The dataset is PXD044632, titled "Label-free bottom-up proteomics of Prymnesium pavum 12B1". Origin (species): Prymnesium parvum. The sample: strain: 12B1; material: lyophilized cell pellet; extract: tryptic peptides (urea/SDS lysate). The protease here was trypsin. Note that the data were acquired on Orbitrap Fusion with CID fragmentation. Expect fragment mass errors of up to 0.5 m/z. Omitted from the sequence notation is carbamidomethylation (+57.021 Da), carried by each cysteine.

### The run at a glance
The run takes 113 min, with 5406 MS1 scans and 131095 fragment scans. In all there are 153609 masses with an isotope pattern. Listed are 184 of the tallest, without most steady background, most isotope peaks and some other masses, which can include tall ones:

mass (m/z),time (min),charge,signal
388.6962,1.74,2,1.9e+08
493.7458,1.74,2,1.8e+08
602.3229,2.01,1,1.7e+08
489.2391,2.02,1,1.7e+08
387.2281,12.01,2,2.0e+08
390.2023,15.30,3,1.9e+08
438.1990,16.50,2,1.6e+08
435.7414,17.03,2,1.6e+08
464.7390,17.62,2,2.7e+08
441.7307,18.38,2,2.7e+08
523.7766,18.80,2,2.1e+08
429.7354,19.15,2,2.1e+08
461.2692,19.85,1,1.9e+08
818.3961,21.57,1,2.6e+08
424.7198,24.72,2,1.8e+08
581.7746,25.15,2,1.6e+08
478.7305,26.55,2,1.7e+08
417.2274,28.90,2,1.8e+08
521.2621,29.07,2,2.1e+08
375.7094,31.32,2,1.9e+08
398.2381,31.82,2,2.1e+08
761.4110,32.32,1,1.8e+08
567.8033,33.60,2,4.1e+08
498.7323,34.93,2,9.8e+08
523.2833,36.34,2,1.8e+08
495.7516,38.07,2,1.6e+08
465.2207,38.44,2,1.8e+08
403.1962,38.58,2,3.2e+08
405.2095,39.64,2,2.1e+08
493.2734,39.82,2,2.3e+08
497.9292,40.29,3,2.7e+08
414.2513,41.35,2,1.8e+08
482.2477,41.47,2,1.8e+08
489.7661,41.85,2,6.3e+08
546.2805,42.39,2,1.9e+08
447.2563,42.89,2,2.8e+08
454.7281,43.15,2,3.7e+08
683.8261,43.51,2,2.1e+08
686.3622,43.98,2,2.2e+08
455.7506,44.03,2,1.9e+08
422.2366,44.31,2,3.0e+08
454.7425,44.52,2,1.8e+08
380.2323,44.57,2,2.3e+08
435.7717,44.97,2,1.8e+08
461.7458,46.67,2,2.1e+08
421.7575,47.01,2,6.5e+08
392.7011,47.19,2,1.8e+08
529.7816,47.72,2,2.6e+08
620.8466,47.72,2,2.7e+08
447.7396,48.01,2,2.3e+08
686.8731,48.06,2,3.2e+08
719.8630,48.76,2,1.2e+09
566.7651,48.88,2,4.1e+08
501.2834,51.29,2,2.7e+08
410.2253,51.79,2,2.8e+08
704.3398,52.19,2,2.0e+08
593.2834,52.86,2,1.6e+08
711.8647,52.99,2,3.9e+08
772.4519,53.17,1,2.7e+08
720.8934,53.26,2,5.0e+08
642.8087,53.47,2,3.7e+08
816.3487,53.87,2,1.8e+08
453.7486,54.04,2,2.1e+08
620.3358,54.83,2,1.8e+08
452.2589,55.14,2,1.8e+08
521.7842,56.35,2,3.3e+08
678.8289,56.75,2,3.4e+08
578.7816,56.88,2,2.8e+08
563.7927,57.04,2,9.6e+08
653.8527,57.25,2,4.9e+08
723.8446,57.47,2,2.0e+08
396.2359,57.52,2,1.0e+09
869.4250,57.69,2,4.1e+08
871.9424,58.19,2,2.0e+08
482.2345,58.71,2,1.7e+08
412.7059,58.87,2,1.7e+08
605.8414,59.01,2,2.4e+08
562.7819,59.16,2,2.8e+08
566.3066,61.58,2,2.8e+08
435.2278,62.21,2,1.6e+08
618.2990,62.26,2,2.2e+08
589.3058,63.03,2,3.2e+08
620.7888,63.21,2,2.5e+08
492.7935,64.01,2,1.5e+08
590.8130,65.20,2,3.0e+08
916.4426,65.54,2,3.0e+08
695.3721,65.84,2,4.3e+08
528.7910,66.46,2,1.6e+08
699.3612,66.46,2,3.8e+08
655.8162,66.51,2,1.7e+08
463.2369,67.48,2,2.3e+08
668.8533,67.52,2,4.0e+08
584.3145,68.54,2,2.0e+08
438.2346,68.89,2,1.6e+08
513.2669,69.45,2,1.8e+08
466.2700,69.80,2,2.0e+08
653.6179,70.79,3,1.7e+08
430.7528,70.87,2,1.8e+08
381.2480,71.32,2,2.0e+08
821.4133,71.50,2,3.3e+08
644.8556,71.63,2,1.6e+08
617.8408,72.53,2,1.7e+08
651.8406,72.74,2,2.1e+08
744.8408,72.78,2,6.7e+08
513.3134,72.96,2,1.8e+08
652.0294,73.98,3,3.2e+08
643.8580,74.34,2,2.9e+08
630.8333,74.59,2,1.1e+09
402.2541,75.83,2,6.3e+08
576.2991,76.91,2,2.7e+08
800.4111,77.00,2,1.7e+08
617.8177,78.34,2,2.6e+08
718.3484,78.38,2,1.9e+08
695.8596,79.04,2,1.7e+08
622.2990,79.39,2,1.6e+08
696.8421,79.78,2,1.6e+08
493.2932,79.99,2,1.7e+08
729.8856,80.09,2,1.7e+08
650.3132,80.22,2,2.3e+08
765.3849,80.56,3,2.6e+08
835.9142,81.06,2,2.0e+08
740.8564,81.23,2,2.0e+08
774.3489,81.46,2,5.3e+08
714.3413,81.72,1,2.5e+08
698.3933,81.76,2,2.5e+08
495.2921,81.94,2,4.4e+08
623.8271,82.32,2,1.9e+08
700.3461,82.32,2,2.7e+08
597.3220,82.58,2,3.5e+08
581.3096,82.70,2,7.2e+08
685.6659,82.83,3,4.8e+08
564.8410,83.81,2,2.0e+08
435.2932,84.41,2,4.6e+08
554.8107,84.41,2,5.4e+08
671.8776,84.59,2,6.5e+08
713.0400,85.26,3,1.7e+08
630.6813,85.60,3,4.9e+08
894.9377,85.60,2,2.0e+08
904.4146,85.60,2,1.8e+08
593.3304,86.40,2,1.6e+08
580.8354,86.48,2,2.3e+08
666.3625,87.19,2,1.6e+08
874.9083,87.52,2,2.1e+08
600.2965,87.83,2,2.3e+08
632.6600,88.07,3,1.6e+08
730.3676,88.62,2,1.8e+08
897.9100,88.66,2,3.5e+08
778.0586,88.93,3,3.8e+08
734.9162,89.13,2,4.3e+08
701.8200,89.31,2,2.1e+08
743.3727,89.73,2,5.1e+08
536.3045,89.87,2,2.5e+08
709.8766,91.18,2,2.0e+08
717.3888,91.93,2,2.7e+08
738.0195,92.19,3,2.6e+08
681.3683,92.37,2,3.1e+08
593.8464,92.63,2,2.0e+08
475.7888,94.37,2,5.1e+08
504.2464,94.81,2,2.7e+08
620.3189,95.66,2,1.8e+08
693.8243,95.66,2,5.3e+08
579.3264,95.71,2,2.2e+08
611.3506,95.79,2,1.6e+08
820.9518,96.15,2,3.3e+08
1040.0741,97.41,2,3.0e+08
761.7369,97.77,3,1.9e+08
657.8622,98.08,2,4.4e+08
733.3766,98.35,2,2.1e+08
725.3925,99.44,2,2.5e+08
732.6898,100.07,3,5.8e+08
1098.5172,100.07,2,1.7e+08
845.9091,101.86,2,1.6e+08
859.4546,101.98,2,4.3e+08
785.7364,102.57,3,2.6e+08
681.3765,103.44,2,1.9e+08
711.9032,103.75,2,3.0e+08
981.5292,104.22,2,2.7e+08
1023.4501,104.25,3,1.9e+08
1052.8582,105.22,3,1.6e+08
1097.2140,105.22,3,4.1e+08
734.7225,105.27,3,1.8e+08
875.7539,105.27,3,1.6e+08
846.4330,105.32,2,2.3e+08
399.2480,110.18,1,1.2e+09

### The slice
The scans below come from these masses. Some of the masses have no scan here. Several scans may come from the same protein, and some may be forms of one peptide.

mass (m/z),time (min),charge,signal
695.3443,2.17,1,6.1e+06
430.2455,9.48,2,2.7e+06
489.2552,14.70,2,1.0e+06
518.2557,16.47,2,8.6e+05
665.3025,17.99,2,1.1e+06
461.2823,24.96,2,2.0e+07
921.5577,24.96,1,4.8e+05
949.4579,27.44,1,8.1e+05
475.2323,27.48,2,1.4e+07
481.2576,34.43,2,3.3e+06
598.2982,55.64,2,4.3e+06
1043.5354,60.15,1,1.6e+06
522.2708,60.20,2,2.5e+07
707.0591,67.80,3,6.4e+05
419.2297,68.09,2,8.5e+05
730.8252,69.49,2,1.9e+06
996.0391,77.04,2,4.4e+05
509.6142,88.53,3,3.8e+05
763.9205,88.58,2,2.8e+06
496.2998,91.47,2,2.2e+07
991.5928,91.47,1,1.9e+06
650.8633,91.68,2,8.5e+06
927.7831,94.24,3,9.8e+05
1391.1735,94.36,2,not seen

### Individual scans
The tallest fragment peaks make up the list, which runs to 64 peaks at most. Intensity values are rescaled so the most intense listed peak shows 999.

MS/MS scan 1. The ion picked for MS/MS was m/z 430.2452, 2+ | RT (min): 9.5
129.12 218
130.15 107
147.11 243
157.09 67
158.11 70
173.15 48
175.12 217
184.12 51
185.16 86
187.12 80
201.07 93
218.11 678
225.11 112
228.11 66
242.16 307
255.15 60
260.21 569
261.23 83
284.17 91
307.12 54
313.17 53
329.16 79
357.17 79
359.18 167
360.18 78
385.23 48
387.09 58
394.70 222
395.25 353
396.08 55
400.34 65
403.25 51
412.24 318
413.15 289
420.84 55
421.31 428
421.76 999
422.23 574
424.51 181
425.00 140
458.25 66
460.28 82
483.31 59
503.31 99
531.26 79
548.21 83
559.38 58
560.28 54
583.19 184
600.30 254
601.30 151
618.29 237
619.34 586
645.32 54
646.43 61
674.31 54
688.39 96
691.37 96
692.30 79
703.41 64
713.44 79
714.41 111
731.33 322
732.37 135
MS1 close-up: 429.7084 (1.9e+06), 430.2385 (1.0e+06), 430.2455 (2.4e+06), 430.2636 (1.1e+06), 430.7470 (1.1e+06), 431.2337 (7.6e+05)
Candidates, best first:
* KIDNEIK (75%)
Protein: Charged multivesicular body protein 4b (AB1Y20_017646, A0AB34JPN0), if the peptide is right
Peak annotations: y1-H2O = 129.12, y1 = 147.11, b2-NH3 = 225.11, b2 = 242.16, y2 = 260.21, a3 = 329.16, b3 = 357.17, precursor-H2O²⁺ = 421.31, precursor-NH3²⁺ = 422.23, y4 = 503.31, b5-NH3 = 583.19, b5 = 600.30, y5 = 618.29, y6 = 731.33, y6 M+1 = 732.37

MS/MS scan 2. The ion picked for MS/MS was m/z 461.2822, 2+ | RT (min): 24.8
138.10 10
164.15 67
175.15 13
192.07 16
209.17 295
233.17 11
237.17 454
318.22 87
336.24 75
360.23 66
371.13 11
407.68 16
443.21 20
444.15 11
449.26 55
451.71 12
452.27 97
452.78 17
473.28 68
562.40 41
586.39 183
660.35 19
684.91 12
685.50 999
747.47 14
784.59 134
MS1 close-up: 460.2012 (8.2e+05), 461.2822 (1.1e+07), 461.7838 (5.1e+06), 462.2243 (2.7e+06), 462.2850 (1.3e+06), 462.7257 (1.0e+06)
Candidates, best first:
* HVVIIGQR (99%)
Protein: 40S ribosomal protein S7 (AB1Y20_011119, A0AB34ILN5)
Peak annotations: y1 = 175.15, a2 = 209.17, b2 = 237.17, b3-H2O = 318.22, b3 = 336.24, y3 = 360.23, b4 = 449.26, precursor-H2O²⁺ = 452.27, y4 = 473.28, b5 = 562.40, y5 = 586.39, y6 = 685.50, b7 = 747.47, y7 = 784.59

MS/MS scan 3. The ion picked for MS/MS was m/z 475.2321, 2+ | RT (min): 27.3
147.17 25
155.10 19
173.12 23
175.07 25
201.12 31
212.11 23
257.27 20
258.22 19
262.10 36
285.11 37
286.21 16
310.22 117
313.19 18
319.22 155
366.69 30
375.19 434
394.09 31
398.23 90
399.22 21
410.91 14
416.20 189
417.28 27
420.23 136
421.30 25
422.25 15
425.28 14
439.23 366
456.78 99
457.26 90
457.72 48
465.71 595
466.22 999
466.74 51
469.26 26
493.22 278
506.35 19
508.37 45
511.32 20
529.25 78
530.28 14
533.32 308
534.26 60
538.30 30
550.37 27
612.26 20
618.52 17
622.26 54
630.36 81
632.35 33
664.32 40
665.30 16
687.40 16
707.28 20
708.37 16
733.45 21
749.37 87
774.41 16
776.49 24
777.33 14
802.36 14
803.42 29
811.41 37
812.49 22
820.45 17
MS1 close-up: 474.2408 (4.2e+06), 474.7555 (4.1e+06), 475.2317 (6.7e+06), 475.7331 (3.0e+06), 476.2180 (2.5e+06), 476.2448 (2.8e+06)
Candidates, best first:
* EAPNVEYK (99%)
Protein: 40S ribosomal protein S7 (AB1Y20_011119, A0AB34ILN5)
Peak annotations: y1 = 147.17, a2 = 173.12, b2 = 201.12, y2 = 310.22, y6²⁺ = 375.19, b4-H2O = 394.09, y3 = 439.23, precursor-H2O²⁺ = 466.22, b5-H2O = 493.22, y4 = 538.30, a6 = 612.26, b6-H2O = 622.26, y6 = 749.37

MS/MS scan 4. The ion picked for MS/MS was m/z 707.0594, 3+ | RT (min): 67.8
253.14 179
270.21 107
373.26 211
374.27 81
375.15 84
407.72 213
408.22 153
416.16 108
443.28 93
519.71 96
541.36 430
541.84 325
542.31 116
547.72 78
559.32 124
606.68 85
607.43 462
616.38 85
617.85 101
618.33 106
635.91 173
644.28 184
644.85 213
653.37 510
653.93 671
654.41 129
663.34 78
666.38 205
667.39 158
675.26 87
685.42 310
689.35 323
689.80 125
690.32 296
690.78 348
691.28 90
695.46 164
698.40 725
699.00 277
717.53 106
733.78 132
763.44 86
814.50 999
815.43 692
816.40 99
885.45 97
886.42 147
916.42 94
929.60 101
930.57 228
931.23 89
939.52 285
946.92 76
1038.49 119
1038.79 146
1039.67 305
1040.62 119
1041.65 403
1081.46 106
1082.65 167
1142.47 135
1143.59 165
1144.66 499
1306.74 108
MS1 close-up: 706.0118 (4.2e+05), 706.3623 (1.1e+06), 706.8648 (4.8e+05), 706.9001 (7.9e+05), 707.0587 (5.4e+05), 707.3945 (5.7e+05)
Candidates, best first:
* KIPTITPEGTPVAPTANNGIK (90%)
Protein: UDP-N-acetylglucosamine diphosphorylase (AB1Y20_001268, A0AB34K872)
Peak annotations: y8²⁺ = 407.72, y9²⁺ = 443.28, b10²⁺ = 519.71, y11²⁺ = 541.36, b11-H2O²⁺ = 559.32, y6 = 616.38, b12²⁺ = 618.33, b13²⁺ = 653.37, y7 = 717.53, y15²⁺ = 733.78, y8 = 814.50, y9 = 885.45, b19²⁺ or y19-H2O²⁺ = 930.57, y19²⁺ = 939.52, b10 = 1038.49, y11 = 1081.46

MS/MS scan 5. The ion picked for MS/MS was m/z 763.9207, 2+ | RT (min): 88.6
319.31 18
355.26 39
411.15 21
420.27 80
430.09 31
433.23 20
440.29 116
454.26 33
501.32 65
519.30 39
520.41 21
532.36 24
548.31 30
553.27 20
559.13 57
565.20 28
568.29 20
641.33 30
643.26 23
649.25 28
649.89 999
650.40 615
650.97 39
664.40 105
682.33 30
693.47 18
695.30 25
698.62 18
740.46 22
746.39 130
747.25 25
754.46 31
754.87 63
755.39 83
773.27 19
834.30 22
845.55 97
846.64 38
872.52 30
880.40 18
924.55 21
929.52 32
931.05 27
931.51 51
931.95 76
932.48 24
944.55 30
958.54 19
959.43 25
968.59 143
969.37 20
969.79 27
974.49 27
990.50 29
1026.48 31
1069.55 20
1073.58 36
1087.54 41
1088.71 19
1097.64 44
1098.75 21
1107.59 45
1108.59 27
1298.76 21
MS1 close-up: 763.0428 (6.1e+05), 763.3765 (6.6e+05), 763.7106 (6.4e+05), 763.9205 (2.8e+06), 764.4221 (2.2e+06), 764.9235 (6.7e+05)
Candidates, best first:
* EVPQEVVNIVTTAK (99%)
Protein: Uncharacterized protein (AB1Y20_008135, A0AB34IW05)
Peak annotations: y4 = 420.27, b4 = 454.26, y5-H2O = 501.32, y5 = 519.30, b5-H2O = 565.20, y12²⁺ = 649.89, b6-H2O = 664.40, b6 = 682.33, y7 = 746.39, y7 M+1 = 747.25, precursor-H2O²⁺ = 754.87, y8 = 845.55, y8 M+1 = 846.64, y9 = 944.55, b9-H2O = 990.50, y10 = 1073.58, b10 = 1107.59, b10 M+1 = 1108.59, y12 = 1298.76

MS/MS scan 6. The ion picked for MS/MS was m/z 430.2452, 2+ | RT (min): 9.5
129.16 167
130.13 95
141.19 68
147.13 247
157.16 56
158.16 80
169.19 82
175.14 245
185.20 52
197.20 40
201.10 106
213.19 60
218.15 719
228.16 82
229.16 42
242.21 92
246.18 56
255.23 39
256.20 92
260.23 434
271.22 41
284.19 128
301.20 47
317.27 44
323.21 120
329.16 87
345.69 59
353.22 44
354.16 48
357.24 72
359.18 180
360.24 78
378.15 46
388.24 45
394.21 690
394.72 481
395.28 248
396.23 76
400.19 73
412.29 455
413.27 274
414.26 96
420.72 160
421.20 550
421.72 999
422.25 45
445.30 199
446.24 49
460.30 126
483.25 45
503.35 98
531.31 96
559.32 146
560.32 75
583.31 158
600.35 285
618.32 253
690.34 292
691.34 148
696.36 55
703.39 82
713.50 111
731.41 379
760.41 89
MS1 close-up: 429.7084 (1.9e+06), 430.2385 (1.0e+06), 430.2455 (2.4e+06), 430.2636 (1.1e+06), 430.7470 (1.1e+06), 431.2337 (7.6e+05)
Candidates, best first:
* KIDNEIK (70%)
Protein: Charged multivesicular body protein 4b (AB1Y20_017646, A0AB34JPN0), if the peptide is right
Peak annotations: y1-H2O = 129.16, y1 = 147.13, b2 = 242.21, y2 = 260.23, a3 = 329.16, b3 = 357.24, precursor-H2O²⁺ = 421.72, y4 = 503.35, b5-NH3 = 583.31, b5 = 600.35, y5 = 618.32, b6-NH3 = 696.36, y6 = 731.41

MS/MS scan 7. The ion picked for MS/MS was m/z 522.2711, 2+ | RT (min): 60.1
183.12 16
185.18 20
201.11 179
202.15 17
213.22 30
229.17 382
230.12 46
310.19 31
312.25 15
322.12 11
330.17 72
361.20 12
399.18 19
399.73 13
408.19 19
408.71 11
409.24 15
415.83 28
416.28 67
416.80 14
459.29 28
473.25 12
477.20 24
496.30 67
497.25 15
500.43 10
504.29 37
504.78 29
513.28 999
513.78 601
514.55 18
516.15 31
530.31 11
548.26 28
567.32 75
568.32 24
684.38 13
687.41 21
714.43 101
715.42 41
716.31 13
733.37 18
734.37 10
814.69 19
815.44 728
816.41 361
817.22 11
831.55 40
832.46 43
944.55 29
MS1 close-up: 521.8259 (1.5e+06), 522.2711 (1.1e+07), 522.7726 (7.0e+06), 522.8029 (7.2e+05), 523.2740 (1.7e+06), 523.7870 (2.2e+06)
Candidates, best first:
* VETFASVYK (99%)
Protein: 40S ribosomal protein S7 (AB1Y20_011119, A0AB34ILN5)
Peak annotations: a2 = 201.11, b2 = 229.17, y2 = 310.19, b3 = 330.17, b4-H2O = 459.29, b4 = 477.20, y4 = 496.30, y4 M+1 = 497.25, precursor-H2O²⁺ = 513.28, b5 = 548.26, y5 = 567.32, y5 M+1 = 568.32, y6 = 714.43, y6 M+1 = 715.42, y7 = 815.44, y7 M+1 = 816.41, y8 = 944.55

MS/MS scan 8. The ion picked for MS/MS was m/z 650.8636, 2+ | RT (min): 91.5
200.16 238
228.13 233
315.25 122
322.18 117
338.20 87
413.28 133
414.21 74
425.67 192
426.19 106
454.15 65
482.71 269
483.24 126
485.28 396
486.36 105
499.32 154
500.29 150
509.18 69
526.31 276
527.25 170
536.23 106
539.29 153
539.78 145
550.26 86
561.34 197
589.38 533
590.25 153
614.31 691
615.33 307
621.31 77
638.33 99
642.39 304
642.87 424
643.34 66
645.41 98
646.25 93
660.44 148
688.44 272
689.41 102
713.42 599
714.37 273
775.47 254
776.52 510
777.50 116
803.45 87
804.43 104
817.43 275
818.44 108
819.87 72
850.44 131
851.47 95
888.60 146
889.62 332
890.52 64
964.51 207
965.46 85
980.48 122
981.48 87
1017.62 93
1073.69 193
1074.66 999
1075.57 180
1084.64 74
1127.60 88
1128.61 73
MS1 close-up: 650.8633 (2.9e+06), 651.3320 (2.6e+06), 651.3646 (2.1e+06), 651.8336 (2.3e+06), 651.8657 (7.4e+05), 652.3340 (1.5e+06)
Candidates, best first:
* NIGQIEFPLAAK (99%)
Protein: Uncharacterized protein (AB1Y20_003823, A0AB34J6A3)
Peak annotations: a2 or y2-H2O = 200.16, b2 = 228.13, b4 = 413.28, y5 = 499.32, b5-NH3 = 509.18, b5 = 526.31, b6-NH3 = 638.33, y7 = 775.47, y8 = 888.60, y10 = 1073.69

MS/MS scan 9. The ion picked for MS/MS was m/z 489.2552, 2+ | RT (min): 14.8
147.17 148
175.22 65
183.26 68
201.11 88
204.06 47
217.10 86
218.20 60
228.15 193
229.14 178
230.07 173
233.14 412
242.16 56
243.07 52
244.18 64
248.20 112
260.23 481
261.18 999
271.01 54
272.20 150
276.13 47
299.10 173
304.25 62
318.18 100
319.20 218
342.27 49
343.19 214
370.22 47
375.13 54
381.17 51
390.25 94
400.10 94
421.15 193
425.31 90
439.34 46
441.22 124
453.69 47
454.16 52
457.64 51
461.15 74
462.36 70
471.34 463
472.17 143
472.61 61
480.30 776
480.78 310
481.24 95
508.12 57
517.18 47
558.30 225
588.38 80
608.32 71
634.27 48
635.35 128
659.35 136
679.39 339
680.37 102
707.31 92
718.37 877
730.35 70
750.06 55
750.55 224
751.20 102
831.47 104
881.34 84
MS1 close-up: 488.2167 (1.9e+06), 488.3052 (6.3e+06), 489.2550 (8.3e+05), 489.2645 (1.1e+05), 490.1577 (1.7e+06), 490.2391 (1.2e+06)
Candidates, best first:
* AGVAAM[Oxidation]AAATK (99%)
Protein: Charged multivesicular body protein 4b (AB1Y20_017646, A0AB34JPN0)
Peak annotations: y1 = 147.17, b3 = 228.15, y2 = 248.20, b4 = 299.10, y3 = 319.20, a5 = 342.27, b5 = 370.22, y4 = 390.25, y9²⁺ = 425.31, precursor-H2O²⁺ = 480.30, b6 = 517.18, b7 = 588.38, y6 = 608.32, b8 = 659.35, y7 = 679.39, y7 M+1 = 680.37, b9 = 730.35, y8 = 750.55, b10 = 831.47

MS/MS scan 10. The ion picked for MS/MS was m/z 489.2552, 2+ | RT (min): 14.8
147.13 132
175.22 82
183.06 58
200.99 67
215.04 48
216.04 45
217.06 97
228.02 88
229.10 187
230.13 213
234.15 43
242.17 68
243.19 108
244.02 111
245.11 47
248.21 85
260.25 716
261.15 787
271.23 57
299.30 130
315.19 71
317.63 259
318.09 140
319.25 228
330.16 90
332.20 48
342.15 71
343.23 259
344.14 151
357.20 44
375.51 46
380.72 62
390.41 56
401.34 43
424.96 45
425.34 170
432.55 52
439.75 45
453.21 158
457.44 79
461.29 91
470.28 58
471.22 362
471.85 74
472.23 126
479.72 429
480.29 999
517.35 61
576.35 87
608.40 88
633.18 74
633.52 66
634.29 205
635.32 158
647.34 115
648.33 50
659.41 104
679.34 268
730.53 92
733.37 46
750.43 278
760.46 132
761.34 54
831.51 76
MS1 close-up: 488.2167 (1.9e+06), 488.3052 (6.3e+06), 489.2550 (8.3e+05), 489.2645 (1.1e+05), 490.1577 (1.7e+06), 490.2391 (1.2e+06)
The same precursor as scan 9 and at about the same time. The peaks in common include that scan's y1, y2, y3, y4, y6, y7, y8 and y9²⁺.
Candidates, best first:
* AGVAAM[Oxidation]AAATK (99%)
Protein: Charged multivesicular body protein 4b (AB1Y20_017646, A0AB34JPN0)
Peak annotations: y1 = 147.13, y2 = 248.21, a4 = 271.23, b4 = 299.30, y3 = 319.25, y4 = 390.41, y9²⁺ = 425.34, y5 = 461.29, precursor-H2O²⁺ = 480.29, b6 = 517.35, y6 = 608.40, b8 = 659.41, y7 = 679.34, b9 = 730.53, y8-NH3 = 733.37, y8 = 750.43

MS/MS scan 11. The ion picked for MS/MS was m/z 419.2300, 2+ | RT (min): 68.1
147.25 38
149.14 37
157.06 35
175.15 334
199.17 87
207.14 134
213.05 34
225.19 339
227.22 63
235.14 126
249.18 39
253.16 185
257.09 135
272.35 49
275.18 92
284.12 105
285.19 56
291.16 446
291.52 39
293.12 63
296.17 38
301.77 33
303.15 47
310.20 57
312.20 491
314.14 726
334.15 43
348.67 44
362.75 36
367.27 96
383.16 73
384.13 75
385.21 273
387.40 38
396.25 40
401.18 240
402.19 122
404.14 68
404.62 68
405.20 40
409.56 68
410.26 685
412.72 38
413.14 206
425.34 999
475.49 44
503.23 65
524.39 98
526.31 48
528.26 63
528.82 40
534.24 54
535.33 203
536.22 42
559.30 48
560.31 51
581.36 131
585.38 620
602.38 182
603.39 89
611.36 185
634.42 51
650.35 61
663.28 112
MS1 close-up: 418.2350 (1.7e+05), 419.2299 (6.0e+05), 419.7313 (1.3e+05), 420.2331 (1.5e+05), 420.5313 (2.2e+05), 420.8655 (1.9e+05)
Candidates, best first:
* VLPDTHR (40%)
Peak annotations: y1 = 175.15, b2 = 213.05, b3 = 310.20, y2 = 312.20, y3-NH3 = 396.25, precursor-H2O²⁺ = 410.26, y3 = 413.14, b4 = 425.34, b5 = 526.31, y4 = 528.26, b6 = 663.28

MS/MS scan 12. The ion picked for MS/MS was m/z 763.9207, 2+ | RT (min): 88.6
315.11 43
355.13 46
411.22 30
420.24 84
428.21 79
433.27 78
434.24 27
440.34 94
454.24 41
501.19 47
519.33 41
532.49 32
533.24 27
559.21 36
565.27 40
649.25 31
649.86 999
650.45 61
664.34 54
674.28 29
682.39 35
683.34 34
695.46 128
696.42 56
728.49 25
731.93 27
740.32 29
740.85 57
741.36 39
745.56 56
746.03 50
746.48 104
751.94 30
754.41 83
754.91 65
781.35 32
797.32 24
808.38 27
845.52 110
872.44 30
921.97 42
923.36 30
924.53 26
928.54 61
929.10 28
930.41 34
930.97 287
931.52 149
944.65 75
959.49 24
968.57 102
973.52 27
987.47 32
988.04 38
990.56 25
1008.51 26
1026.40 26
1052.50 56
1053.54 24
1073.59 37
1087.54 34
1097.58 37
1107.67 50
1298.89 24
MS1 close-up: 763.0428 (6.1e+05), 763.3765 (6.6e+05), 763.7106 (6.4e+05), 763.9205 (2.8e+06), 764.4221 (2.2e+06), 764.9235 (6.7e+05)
Same precursor as scan 5 and at about the same time. Recurring here: that scan's y4, y5, y7, y8, y9, y10, y12 and y12²⁺.
Candidates, best first:
* EVPQEVVNIVTTAK (99%)
Protein: Uncharacterized protein (AB1Y20_008135, A0AB34IW05)
Peak annotations: y4 = 420.24, b4 = 454.24, y5 = 519.33, b5-H2O = 565.27, y12²⁺ = 649.86, b6-H2O = 664.34, b6 = 682.39, y7-H2O = 728.49, y7 = 746.48, b7 = 781.35, y8 = 845.52, y9 = 944.65, b9-H2O = 990.56, b9 = 1008.51, y10 = 1073.59, b10 = 1107.67, y12 = 1298.89

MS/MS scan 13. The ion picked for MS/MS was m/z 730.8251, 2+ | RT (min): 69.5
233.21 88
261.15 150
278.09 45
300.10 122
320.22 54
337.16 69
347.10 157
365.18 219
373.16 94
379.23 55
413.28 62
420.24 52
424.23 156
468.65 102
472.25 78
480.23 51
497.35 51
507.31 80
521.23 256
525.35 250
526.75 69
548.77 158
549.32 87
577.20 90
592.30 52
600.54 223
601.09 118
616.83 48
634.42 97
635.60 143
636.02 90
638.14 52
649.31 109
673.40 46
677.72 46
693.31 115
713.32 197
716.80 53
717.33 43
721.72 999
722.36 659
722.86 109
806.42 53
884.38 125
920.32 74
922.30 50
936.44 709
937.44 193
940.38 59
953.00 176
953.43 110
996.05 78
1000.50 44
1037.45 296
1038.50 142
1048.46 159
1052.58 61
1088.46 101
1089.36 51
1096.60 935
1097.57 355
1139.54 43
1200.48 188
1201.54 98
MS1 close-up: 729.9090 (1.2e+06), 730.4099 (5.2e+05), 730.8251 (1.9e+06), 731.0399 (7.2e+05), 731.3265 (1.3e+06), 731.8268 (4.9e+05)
Candidates, best first:
* YGGSPDYSLTNMR (99%)
Protein: Pathogen-related protein (AB1Y20_021644, A0AB34JJ93)
Peak annotations: b3 = 278.09, a4 = 337.16, b4-H2O = 347.10, b4 = 365.18, y3 = 420.24, y4 = 521.23, y9²⁺ = 548.77, b6 = 577.20, y10²⁺ = 592.30, y5 = 634.42, y12²⁺ = 649.31, precursor-H2O²⁺ = 721.72, y7 = 884.38, b9-H2O = 922.30, b9 = 940.38, y9 = 1096.60, y9 M+1 = 1097.57

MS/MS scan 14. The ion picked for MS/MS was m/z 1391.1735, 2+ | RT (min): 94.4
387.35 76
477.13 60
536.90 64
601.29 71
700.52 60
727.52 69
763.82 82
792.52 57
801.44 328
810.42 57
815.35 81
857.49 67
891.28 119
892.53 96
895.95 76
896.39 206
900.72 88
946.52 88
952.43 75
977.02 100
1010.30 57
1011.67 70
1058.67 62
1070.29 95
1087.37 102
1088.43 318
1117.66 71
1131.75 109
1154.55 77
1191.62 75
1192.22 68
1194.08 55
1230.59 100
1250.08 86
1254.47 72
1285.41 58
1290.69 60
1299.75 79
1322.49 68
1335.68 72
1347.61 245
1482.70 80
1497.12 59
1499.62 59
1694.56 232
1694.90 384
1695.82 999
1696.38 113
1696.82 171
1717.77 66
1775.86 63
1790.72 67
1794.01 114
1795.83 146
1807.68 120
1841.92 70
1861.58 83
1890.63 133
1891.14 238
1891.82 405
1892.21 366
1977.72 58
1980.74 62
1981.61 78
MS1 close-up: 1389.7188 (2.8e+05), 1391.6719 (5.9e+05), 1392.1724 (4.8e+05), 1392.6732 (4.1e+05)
Candidates, best first:
* VSAQYVDQPVPDCFTSSVTVQGGALR (90%)
Protein: Uncharacterized protein (AB1Y20_003823, A0AB34J6A3)
Peak annotations: y6 = 601.29, y7 = 700.52, y8 = 801.44, b8 = 891.28, y9 = 900.72, y19²⁺ = 1010.30, y20-H2O²⁺ = 1058.67, b10-NH3 = 1070.29, b10 = 1087.37, b12 = 1299.75, y13 = 1322.49, y14 = 1482.70, y16 = 1694.90, y17-H2O = 1775.86, y17 = 1794.01, y18 = 1891.14, b18 = 1980.74, b18 M+1 = 1981.61

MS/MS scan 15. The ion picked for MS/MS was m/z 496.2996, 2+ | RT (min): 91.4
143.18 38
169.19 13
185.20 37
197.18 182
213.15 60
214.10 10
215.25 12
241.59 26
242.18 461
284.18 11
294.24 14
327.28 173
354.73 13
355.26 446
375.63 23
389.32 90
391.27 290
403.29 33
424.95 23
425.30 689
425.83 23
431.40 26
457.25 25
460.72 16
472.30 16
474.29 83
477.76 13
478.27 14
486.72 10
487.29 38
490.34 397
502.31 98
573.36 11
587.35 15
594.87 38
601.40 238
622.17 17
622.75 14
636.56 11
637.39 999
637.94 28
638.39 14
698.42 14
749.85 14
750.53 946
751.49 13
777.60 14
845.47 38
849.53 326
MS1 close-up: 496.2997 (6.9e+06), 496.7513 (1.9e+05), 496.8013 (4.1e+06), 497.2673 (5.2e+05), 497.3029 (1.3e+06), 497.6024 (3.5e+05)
Candidates, best first:
* AAVIFVPFK (99%)
Protein: 40S ribosomal protein S7 (AB1Y20_011119, A0AB34ILN5)
Peak annotations: b2 = 143.18, b3 = 242.18, y2 = 294.24, a4 = 327.28, b4 = 355.26, y3 = 391.27, y7²⁺ = 425.30, a5 = 474.29, precursor-H2O²⁺ = 487.29, y4 = 490.34, b5 = 502.31, b6 = 601.40, y5 = 637.39, b7 = 698.42, y6 = 750.53, y6 M+1 = 751.49, b8 = 845.47, y7 = 849.53

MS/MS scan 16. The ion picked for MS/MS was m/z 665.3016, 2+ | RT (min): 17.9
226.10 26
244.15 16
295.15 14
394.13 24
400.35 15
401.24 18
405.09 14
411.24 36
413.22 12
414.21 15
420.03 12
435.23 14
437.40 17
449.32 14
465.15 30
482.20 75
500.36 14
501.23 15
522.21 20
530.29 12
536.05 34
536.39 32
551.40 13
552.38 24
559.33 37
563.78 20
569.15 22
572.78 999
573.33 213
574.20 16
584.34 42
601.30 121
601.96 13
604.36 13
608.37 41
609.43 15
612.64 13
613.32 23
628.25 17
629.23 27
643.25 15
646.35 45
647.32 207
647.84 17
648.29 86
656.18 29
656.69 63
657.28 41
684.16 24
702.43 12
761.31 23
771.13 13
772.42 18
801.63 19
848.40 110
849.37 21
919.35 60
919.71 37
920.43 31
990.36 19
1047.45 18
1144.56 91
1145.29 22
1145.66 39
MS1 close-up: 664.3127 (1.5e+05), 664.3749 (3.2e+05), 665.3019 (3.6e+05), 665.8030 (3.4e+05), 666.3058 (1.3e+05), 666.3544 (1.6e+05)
Candidates, best first:
* NAPGAASDSPDTAR (99%)
Protein: UDP-N-acetylglucosamine diphosphorylase (AB1Y20_001268, A0AB34K872)
Peak annotations: b5-NH3 = 394.13, b5 = 411.24, b6-NH3 = 465.15, b6 = 482.20, b7-NH3 = 552.38, y5 = 559.33, y12-H2O²⁺ = 563.78, y12²⁺ = 572.78, y13²⁺ = 608.37, y6-NH3 = 629.23, y6 = 646.35, y7 = 761.31, y8 = 848.40, y8 M+1 = 849.37, y9 = 919.35, y12 = 1144.56

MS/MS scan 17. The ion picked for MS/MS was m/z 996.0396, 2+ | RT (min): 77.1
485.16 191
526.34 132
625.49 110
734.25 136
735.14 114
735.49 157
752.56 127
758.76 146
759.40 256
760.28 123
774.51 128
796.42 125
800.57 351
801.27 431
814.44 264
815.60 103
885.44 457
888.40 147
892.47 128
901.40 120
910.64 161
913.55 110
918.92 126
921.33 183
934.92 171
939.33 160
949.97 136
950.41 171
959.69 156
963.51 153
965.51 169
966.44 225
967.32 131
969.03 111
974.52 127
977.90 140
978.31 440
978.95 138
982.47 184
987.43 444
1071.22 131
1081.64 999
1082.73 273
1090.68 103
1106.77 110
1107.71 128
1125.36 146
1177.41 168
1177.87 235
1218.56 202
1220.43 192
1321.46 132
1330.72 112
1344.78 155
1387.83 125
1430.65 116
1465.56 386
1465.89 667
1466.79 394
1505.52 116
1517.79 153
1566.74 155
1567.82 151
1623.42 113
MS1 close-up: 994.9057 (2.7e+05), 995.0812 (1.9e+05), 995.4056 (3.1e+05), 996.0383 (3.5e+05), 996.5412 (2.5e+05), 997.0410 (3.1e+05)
Relative to scan 4, this peptide measures about 128.09 Da lighter. The peaks in common include that scan's y8, y9 and y11. Moved by the same mass: scan 4's b10 to 910.64 (b9 here).
Candidates, best first:
* IPTITPEGTPVAPTANNGIK (90%)
Protein: UDP-N-acetylglucosamine diphosphorylase (AB1Y20_001268, A0AB34K872)
Peak annotations: b5 = 526.34, b7 = 752.56, y8-H2O = 796.42, y8 = 814.44, y8 M+1 = 815.60, y9 = 885.44, b9-H2O = 892.47, b9 = 910.64, precursor-H2O²⁺ = 987.43, y11 = 1081.64, y11 M+1 = 1082.73, b11 = 1106.77, y15 = 1465.89, y15 M+1 = 1466.79, y16 = 1566.74, y16 M+1 = 1567.82

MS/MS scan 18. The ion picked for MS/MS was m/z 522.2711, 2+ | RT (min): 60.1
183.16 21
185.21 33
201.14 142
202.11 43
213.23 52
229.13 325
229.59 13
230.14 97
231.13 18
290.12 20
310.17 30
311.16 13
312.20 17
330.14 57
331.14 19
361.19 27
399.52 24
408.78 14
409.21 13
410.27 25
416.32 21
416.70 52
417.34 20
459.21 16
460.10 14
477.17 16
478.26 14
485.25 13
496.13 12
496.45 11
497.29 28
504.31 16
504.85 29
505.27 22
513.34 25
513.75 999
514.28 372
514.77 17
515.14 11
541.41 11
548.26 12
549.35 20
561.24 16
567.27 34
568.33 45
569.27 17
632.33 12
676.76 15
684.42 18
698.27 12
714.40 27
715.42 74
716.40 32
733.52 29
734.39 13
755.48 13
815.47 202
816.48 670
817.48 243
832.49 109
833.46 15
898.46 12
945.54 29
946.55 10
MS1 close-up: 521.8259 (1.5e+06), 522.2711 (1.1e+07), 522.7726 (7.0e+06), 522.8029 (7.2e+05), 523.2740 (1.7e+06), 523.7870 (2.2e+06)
Same precursor as scan 7 and at about the same time. Shared peaks include that scan's b2, b3, y2, y5, y6 and y7.
Candidates, best first:
* VETFASVYK (99%)
Protein: 40S ribosomal protein S7 (AB1Y20_011119, A0AB34ILN5)
Peak annotations: a2 = 201.14, b2 = 229.13, y2 = 310.17, b3 = 330.14, precursor-H2O²⁺ = 513.75, y5-H2O = 549.35, y5 = 567.27, y6 = 714.40, y7 = 815.47

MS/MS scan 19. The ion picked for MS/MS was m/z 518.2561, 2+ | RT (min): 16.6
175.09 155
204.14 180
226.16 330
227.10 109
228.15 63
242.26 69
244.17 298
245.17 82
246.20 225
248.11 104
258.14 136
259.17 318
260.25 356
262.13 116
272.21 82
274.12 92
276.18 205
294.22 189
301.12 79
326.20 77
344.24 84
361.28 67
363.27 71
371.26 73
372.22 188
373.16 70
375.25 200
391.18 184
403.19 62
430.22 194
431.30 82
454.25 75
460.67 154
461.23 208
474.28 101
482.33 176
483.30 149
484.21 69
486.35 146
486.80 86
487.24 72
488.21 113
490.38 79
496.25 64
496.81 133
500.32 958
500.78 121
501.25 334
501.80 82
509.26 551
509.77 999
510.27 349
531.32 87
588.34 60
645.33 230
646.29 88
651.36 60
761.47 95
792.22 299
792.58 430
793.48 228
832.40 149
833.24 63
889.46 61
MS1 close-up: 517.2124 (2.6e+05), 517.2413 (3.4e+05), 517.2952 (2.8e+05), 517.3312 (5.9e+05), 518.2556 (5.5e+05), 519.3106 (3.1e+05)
Candidates, best first:
* DKFNTPEGK (99%)
Protein: Uncharacterized protein (AB1Y20_008135, A0AB34IW05)
Peak annotations: y2 = 204.14, b2-H2O = 226.16, b2 = 244.17, a3 = 363.27, b3 = 391.18, y4 = 430.22, b4-NH3 = 488.21, precursor-H2O²⁺ = 509.26, y5 = 531.32, b5-H2O = 588.34, y6 = 645.33, y6 M+1 = 646.29, y7 = 792.58, y7 M+1 = 793.48, b7 = 832.40, b7 M+1 = 833.24, b8 = 889.46

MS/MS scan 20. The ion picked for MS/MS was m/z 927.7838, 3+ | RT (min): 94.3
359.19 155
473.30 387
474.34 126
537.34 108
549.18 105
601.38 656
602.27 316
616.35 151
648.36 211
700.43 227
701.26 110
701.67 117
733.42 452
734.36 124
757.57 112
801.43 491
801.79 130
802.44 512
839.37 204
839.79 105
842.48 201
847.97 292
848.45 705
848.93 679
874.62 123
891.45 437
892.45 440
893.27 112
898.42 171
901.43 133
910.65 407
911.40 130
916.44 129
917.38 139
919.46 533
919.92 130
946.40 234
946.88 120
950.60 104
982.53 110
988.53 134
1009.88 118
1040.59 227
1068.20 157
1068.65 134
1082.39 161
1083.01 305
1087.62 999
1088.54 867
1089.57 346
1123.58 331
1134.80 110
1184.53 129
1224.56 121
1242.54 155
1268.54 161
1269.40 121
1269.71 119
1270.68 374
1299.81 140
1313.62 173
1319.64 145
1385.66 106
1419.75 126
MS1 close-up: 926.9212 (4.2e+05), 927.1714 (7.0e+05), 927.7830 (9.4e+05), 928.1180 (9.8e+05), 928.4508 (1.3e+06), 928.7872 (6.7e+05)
Same neutral mass as scan 14, at another charge and at about the same time. Shared peaks include scan 14's b8, b10, y6, y7, y8 and y19²⁺.
Candidates, best first:
* VSAQYVDQPVPDCFTSSVTVQGGALR (99%)
Protein: Uncharacterized protein (AB1Y20_003823, A0AB34J6A3)
Peak annotations: y3 = 359.19, y5 = 473.30, y5 M+1 = 474.34, b5 = 549.18, y6 = 601.38, y6 M+1 = 602.27, b6 = 648.36, y7 = 700.43, y7 M+1 = 701.26, y8 = 801.43, y16²⁺ = 847.97, b8 = 891.45, y18²⁺ = 946.40, b9 = 988.53, y19²⁺ = 1009.88, b10 = 1087.62, b10 M+1 = 1088.54, b11 = 1184.53

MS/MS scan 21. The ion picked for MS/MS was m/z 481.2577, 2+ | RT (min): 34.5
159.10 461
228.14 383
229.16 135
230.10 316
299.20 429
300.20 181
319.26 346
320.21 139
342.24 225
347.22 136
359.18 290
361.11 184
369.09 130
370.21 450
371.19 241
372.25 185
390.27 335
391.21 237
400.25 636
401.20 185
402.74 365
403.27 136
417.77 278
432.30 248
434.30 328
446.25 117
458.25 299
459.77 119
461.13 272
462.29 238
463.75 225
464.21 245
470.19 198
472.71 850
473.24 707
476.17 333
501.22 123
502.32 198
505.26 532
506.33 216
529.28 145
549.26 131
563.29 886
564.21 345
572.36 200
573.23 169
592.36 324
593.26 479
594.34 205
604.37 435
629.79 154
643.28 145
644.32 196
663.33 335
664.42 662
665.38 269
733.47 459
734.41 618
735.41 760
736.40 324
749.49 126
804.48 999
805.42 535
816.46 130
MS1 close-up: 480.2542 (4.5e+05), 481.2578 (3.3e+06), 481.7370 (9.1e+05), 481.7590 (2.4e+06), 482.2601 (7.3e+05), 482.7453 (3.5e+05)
Against scan 9, the neutral mass is about 16.00 Da lighter. The peaks in common include scan 9's b3, b4, b5, y3 and y4. Moved by the same mass: scan 9's b6 to 501.22, b7 to 572.36, b8 to 643.28, y6 to 592.36, y7 to 663.33.
Candidates, best first:
* AGVAAMAAATK (99%)
Protein: Charged multivesicular body protein 4b (AB1Y20_017646, A0AB34JPN0)
Peak annotations: b3 = 228.14, b4 = 299.20, y3 = 319.26, a5 = 342.24, b5 = 370.21, y4 = 390.27, b6 = 501.22, b7 = 572.36, y6 = 592.36, b8 = 643.28, y7 = 663.33, y8 = 734.41, y9-NH3 = 816.46

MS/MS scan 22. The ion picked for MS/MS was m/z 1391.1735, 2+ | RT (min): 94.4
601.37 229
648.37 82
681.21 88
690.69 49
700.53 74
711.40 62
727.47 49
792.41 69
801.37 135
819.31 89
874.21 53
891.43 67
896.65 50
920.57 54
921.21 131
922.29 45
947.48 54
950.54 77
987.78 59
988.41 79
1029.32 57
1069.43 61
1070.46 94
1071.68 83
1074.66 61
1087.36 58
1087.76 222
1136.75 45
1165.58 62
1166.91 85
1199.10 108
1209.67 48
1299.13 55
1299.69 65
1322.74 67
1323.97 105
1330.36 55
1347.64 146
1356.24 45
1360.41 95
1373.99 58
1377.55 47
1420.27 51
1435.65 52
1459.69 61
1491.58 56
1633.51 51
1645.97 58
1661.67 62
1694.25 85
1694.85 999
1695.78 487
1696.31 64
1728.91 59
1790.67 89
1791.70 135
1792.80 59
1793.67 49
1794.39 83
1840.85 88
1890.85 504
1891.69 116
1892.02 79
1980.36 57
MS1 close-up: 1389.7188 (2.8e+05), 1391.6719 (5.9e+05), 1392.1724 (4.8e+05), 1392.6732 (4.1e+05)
The same precursor as scan 14 and at about the same time. Shared peaks include scan 14's b10, b12, y6, y7, y8, y13, y16 and y18.
Candidates, best first:
* VSAQYVDQPVPDCFTSSVTVQGGALR (90%)
Protein: Uncharacterized protein (AB1Y20_003823, A0AB34J6A3)
Peak annotations: y6 = 601.37, b6 = 648.37, y7 = 700.53, y8 = 801.37, b8-NH3 = 874.21, b8 = 891.43, y10 = 987.78, b9 = 988.41, b10-H2O = 1069.43, b10-NH3 = 1070.46, y11 = 1074.66, b10 = 1087.76, b12 = 1299.69, y13 = 1322.74, b13 = 1459.69, y16 = 1694.85, y16 M+1 = 1695.78, y18 = 1890.85, y18 M+1 = 1891.69

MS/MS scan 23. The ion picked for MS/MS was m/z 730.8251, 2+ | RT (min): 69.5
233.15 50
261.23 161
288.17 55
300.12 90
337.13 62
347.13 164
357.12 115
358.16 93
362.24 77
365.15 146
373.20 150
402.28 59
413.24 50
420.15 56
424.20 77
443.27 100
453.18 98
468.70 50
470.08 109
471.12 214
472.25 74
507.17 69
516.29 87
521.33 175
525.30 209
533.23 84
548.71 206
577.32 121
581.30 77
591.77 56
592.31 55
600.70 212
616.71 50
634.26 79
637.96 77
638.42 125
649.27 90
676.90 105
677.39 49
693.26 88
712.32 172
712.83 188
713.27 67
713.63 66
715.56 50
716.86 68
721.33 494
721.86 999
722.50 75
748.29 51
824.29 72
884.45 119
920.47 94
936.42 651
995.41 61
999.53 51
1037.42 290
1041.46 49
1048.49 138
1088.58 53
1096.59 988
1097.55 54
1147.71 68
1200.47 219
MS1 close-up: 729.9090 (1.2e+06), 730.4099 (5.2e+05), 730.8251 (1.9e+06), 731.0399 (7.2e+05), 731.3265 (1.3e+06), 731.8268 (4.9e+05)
Same precursor as scan 13 and at about the same time. Recurring here: scan 13's b6, y3, y4, y5, y7, y9, y10²⁺ and y12²⁺.
Candidates, best first:
* YGGSPDYSLTNMR (99%)
Protein: Pathogen-related protein (AB1Y20_021644, A0AB34JJ93)
Peak annotations: y2-H2O = 288.17, a4 = 337.13, b4-H2O = 347.13, b4 = 365.15, y3-H2O = 402.28, y3 = 420.15, y4 = 521.33, b6 = 577.32, y10²⁺ = 592.31, y5 = 634.26, y12²⁺ = 649.27, a7 = 712.32, y6 = 721.33, precursor-H2O²⁺ = 721.86, y7 = 884.45, y8 = 999.53, b10 = 1041.46, y9 = 1096.59, y9 M+1 = 1097.55

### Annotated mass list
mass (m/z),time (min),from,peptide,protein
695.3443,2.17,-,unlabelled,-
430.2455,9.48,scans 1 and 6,KIDNEIK (uncertain),"Charged multivesicular body protein 4b (A0AB34JPN0), if the peptide is right"
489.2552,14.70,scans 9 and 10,AGVAAM[Oxidation]AAATK,Charged multivesicular body protein 4b (A0AB34JPN0)
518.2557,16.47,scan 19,DKFNTPEGK,Uncharacterized protein (A0AB34IW05)
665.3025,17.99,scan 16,NAPGAASDSPDTAR,UDP-N-acetylglucosamine diphosphorylase (A0AB34K872)
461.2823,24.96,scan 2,HVVIIGQR,40S ribosomal protein S7 (A0AB34ILN5)
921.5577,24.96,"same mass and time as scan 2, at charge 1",HVVIIGQR,40S ribosomal protein S7 (A0AB34ILN5)
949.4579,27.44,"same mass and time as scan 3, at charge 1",EAPNVEYK,40S ribosomal protein S7 (A0AB34ILN5)
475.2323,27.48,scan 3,EAPNVEYK,40S ribosomal protein S7 (A0AB34ILN5)
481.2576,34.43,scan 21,AGVAAMAAATK,Charged multivesicular body protein 4b (A0AB34JPN0)
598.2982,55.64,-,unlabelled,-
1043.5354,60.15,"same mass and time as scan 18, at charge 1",VETFASVYK,40S ribosomal protein S7 (A0AB34ILN5)
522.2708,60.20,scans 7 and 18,VETFASVYK,40S ribosomal protein S7 (A0AB34ILN5)
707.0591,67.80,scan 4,KIPTITPEGTPVAPTANNGIK,UDP-N-acetylglucosamine diphosphorylase (A0AB34K872)
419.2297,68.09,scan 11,VLPDTHR (only a guess),-
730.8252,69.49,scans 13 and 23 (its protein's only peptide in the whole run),YGGSPDYSLTNMR,Pathogen-related protein (A0AB34JJ93) (rests on one peptide)
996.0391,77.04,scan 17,IPTITPEGTPVAPTANNGIK,UDP-N-acetylglucosamine diphosphorylase (A0AB34K872)
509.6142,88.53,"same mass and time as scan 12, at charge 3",EVPQEVVNIVTTAK,Uncharacterized protein (A0AB34IW05)
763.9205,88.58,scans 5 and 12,EVPQEVVNIVTTAK,Uncharacterized protein (A0AB34IW05)
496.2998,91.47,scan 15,AAVIFVPFK,40S ribosomal protein S7 (A0AB34ILN5)
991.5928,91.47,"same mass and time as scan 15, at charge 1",AAVIFVPFK,40S ribosomal protein S7 (A0AB34ILN5)
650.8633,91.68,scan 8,NIGQIEFPLAAK,Uncharacterized protein (A0AB34J6A3)
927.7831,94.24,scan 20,VSAQYVDQPVPDCFTSSVTVQGGALR,Uncharacterized protein (A0AB34J6A3)
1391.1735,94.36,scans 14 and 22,VSAQYVDQPVPDCFTSSVTVQGGALR,Uncharacterized protein (A0AB34J6A3)

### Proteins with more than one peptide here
- Scans 2, 3, 7, 15 and 18: 4 peptides of 40S ribosomal protein S7 (AB1Y20_011119, A0AB34ILN5). These scans cover residues 58-66, 90-97 and 160-176 of its 194 residues.
- Scans 4, 16 and 17: 3 peptides of UDP-N-acetylglucosamine diphosphorylase (AB1Y20_001268, A0AB34K872). These scans cover residues 388-408 and 439-452 of its 513 residues.
- Scans 5, 12 and 19: 2 peptides of Uncharacterized protein (AB1Y20_008135, A0AB34IW05). These scans cover residues 181-189 and 227-240 of its 295 residues.
- Scans 8, 14, 20 and 22: 2 peptides of Uncharacterized protein (AB1Y20_003823, A0AB34J6A3). These scans cover residues 127-164 of its 346 residues.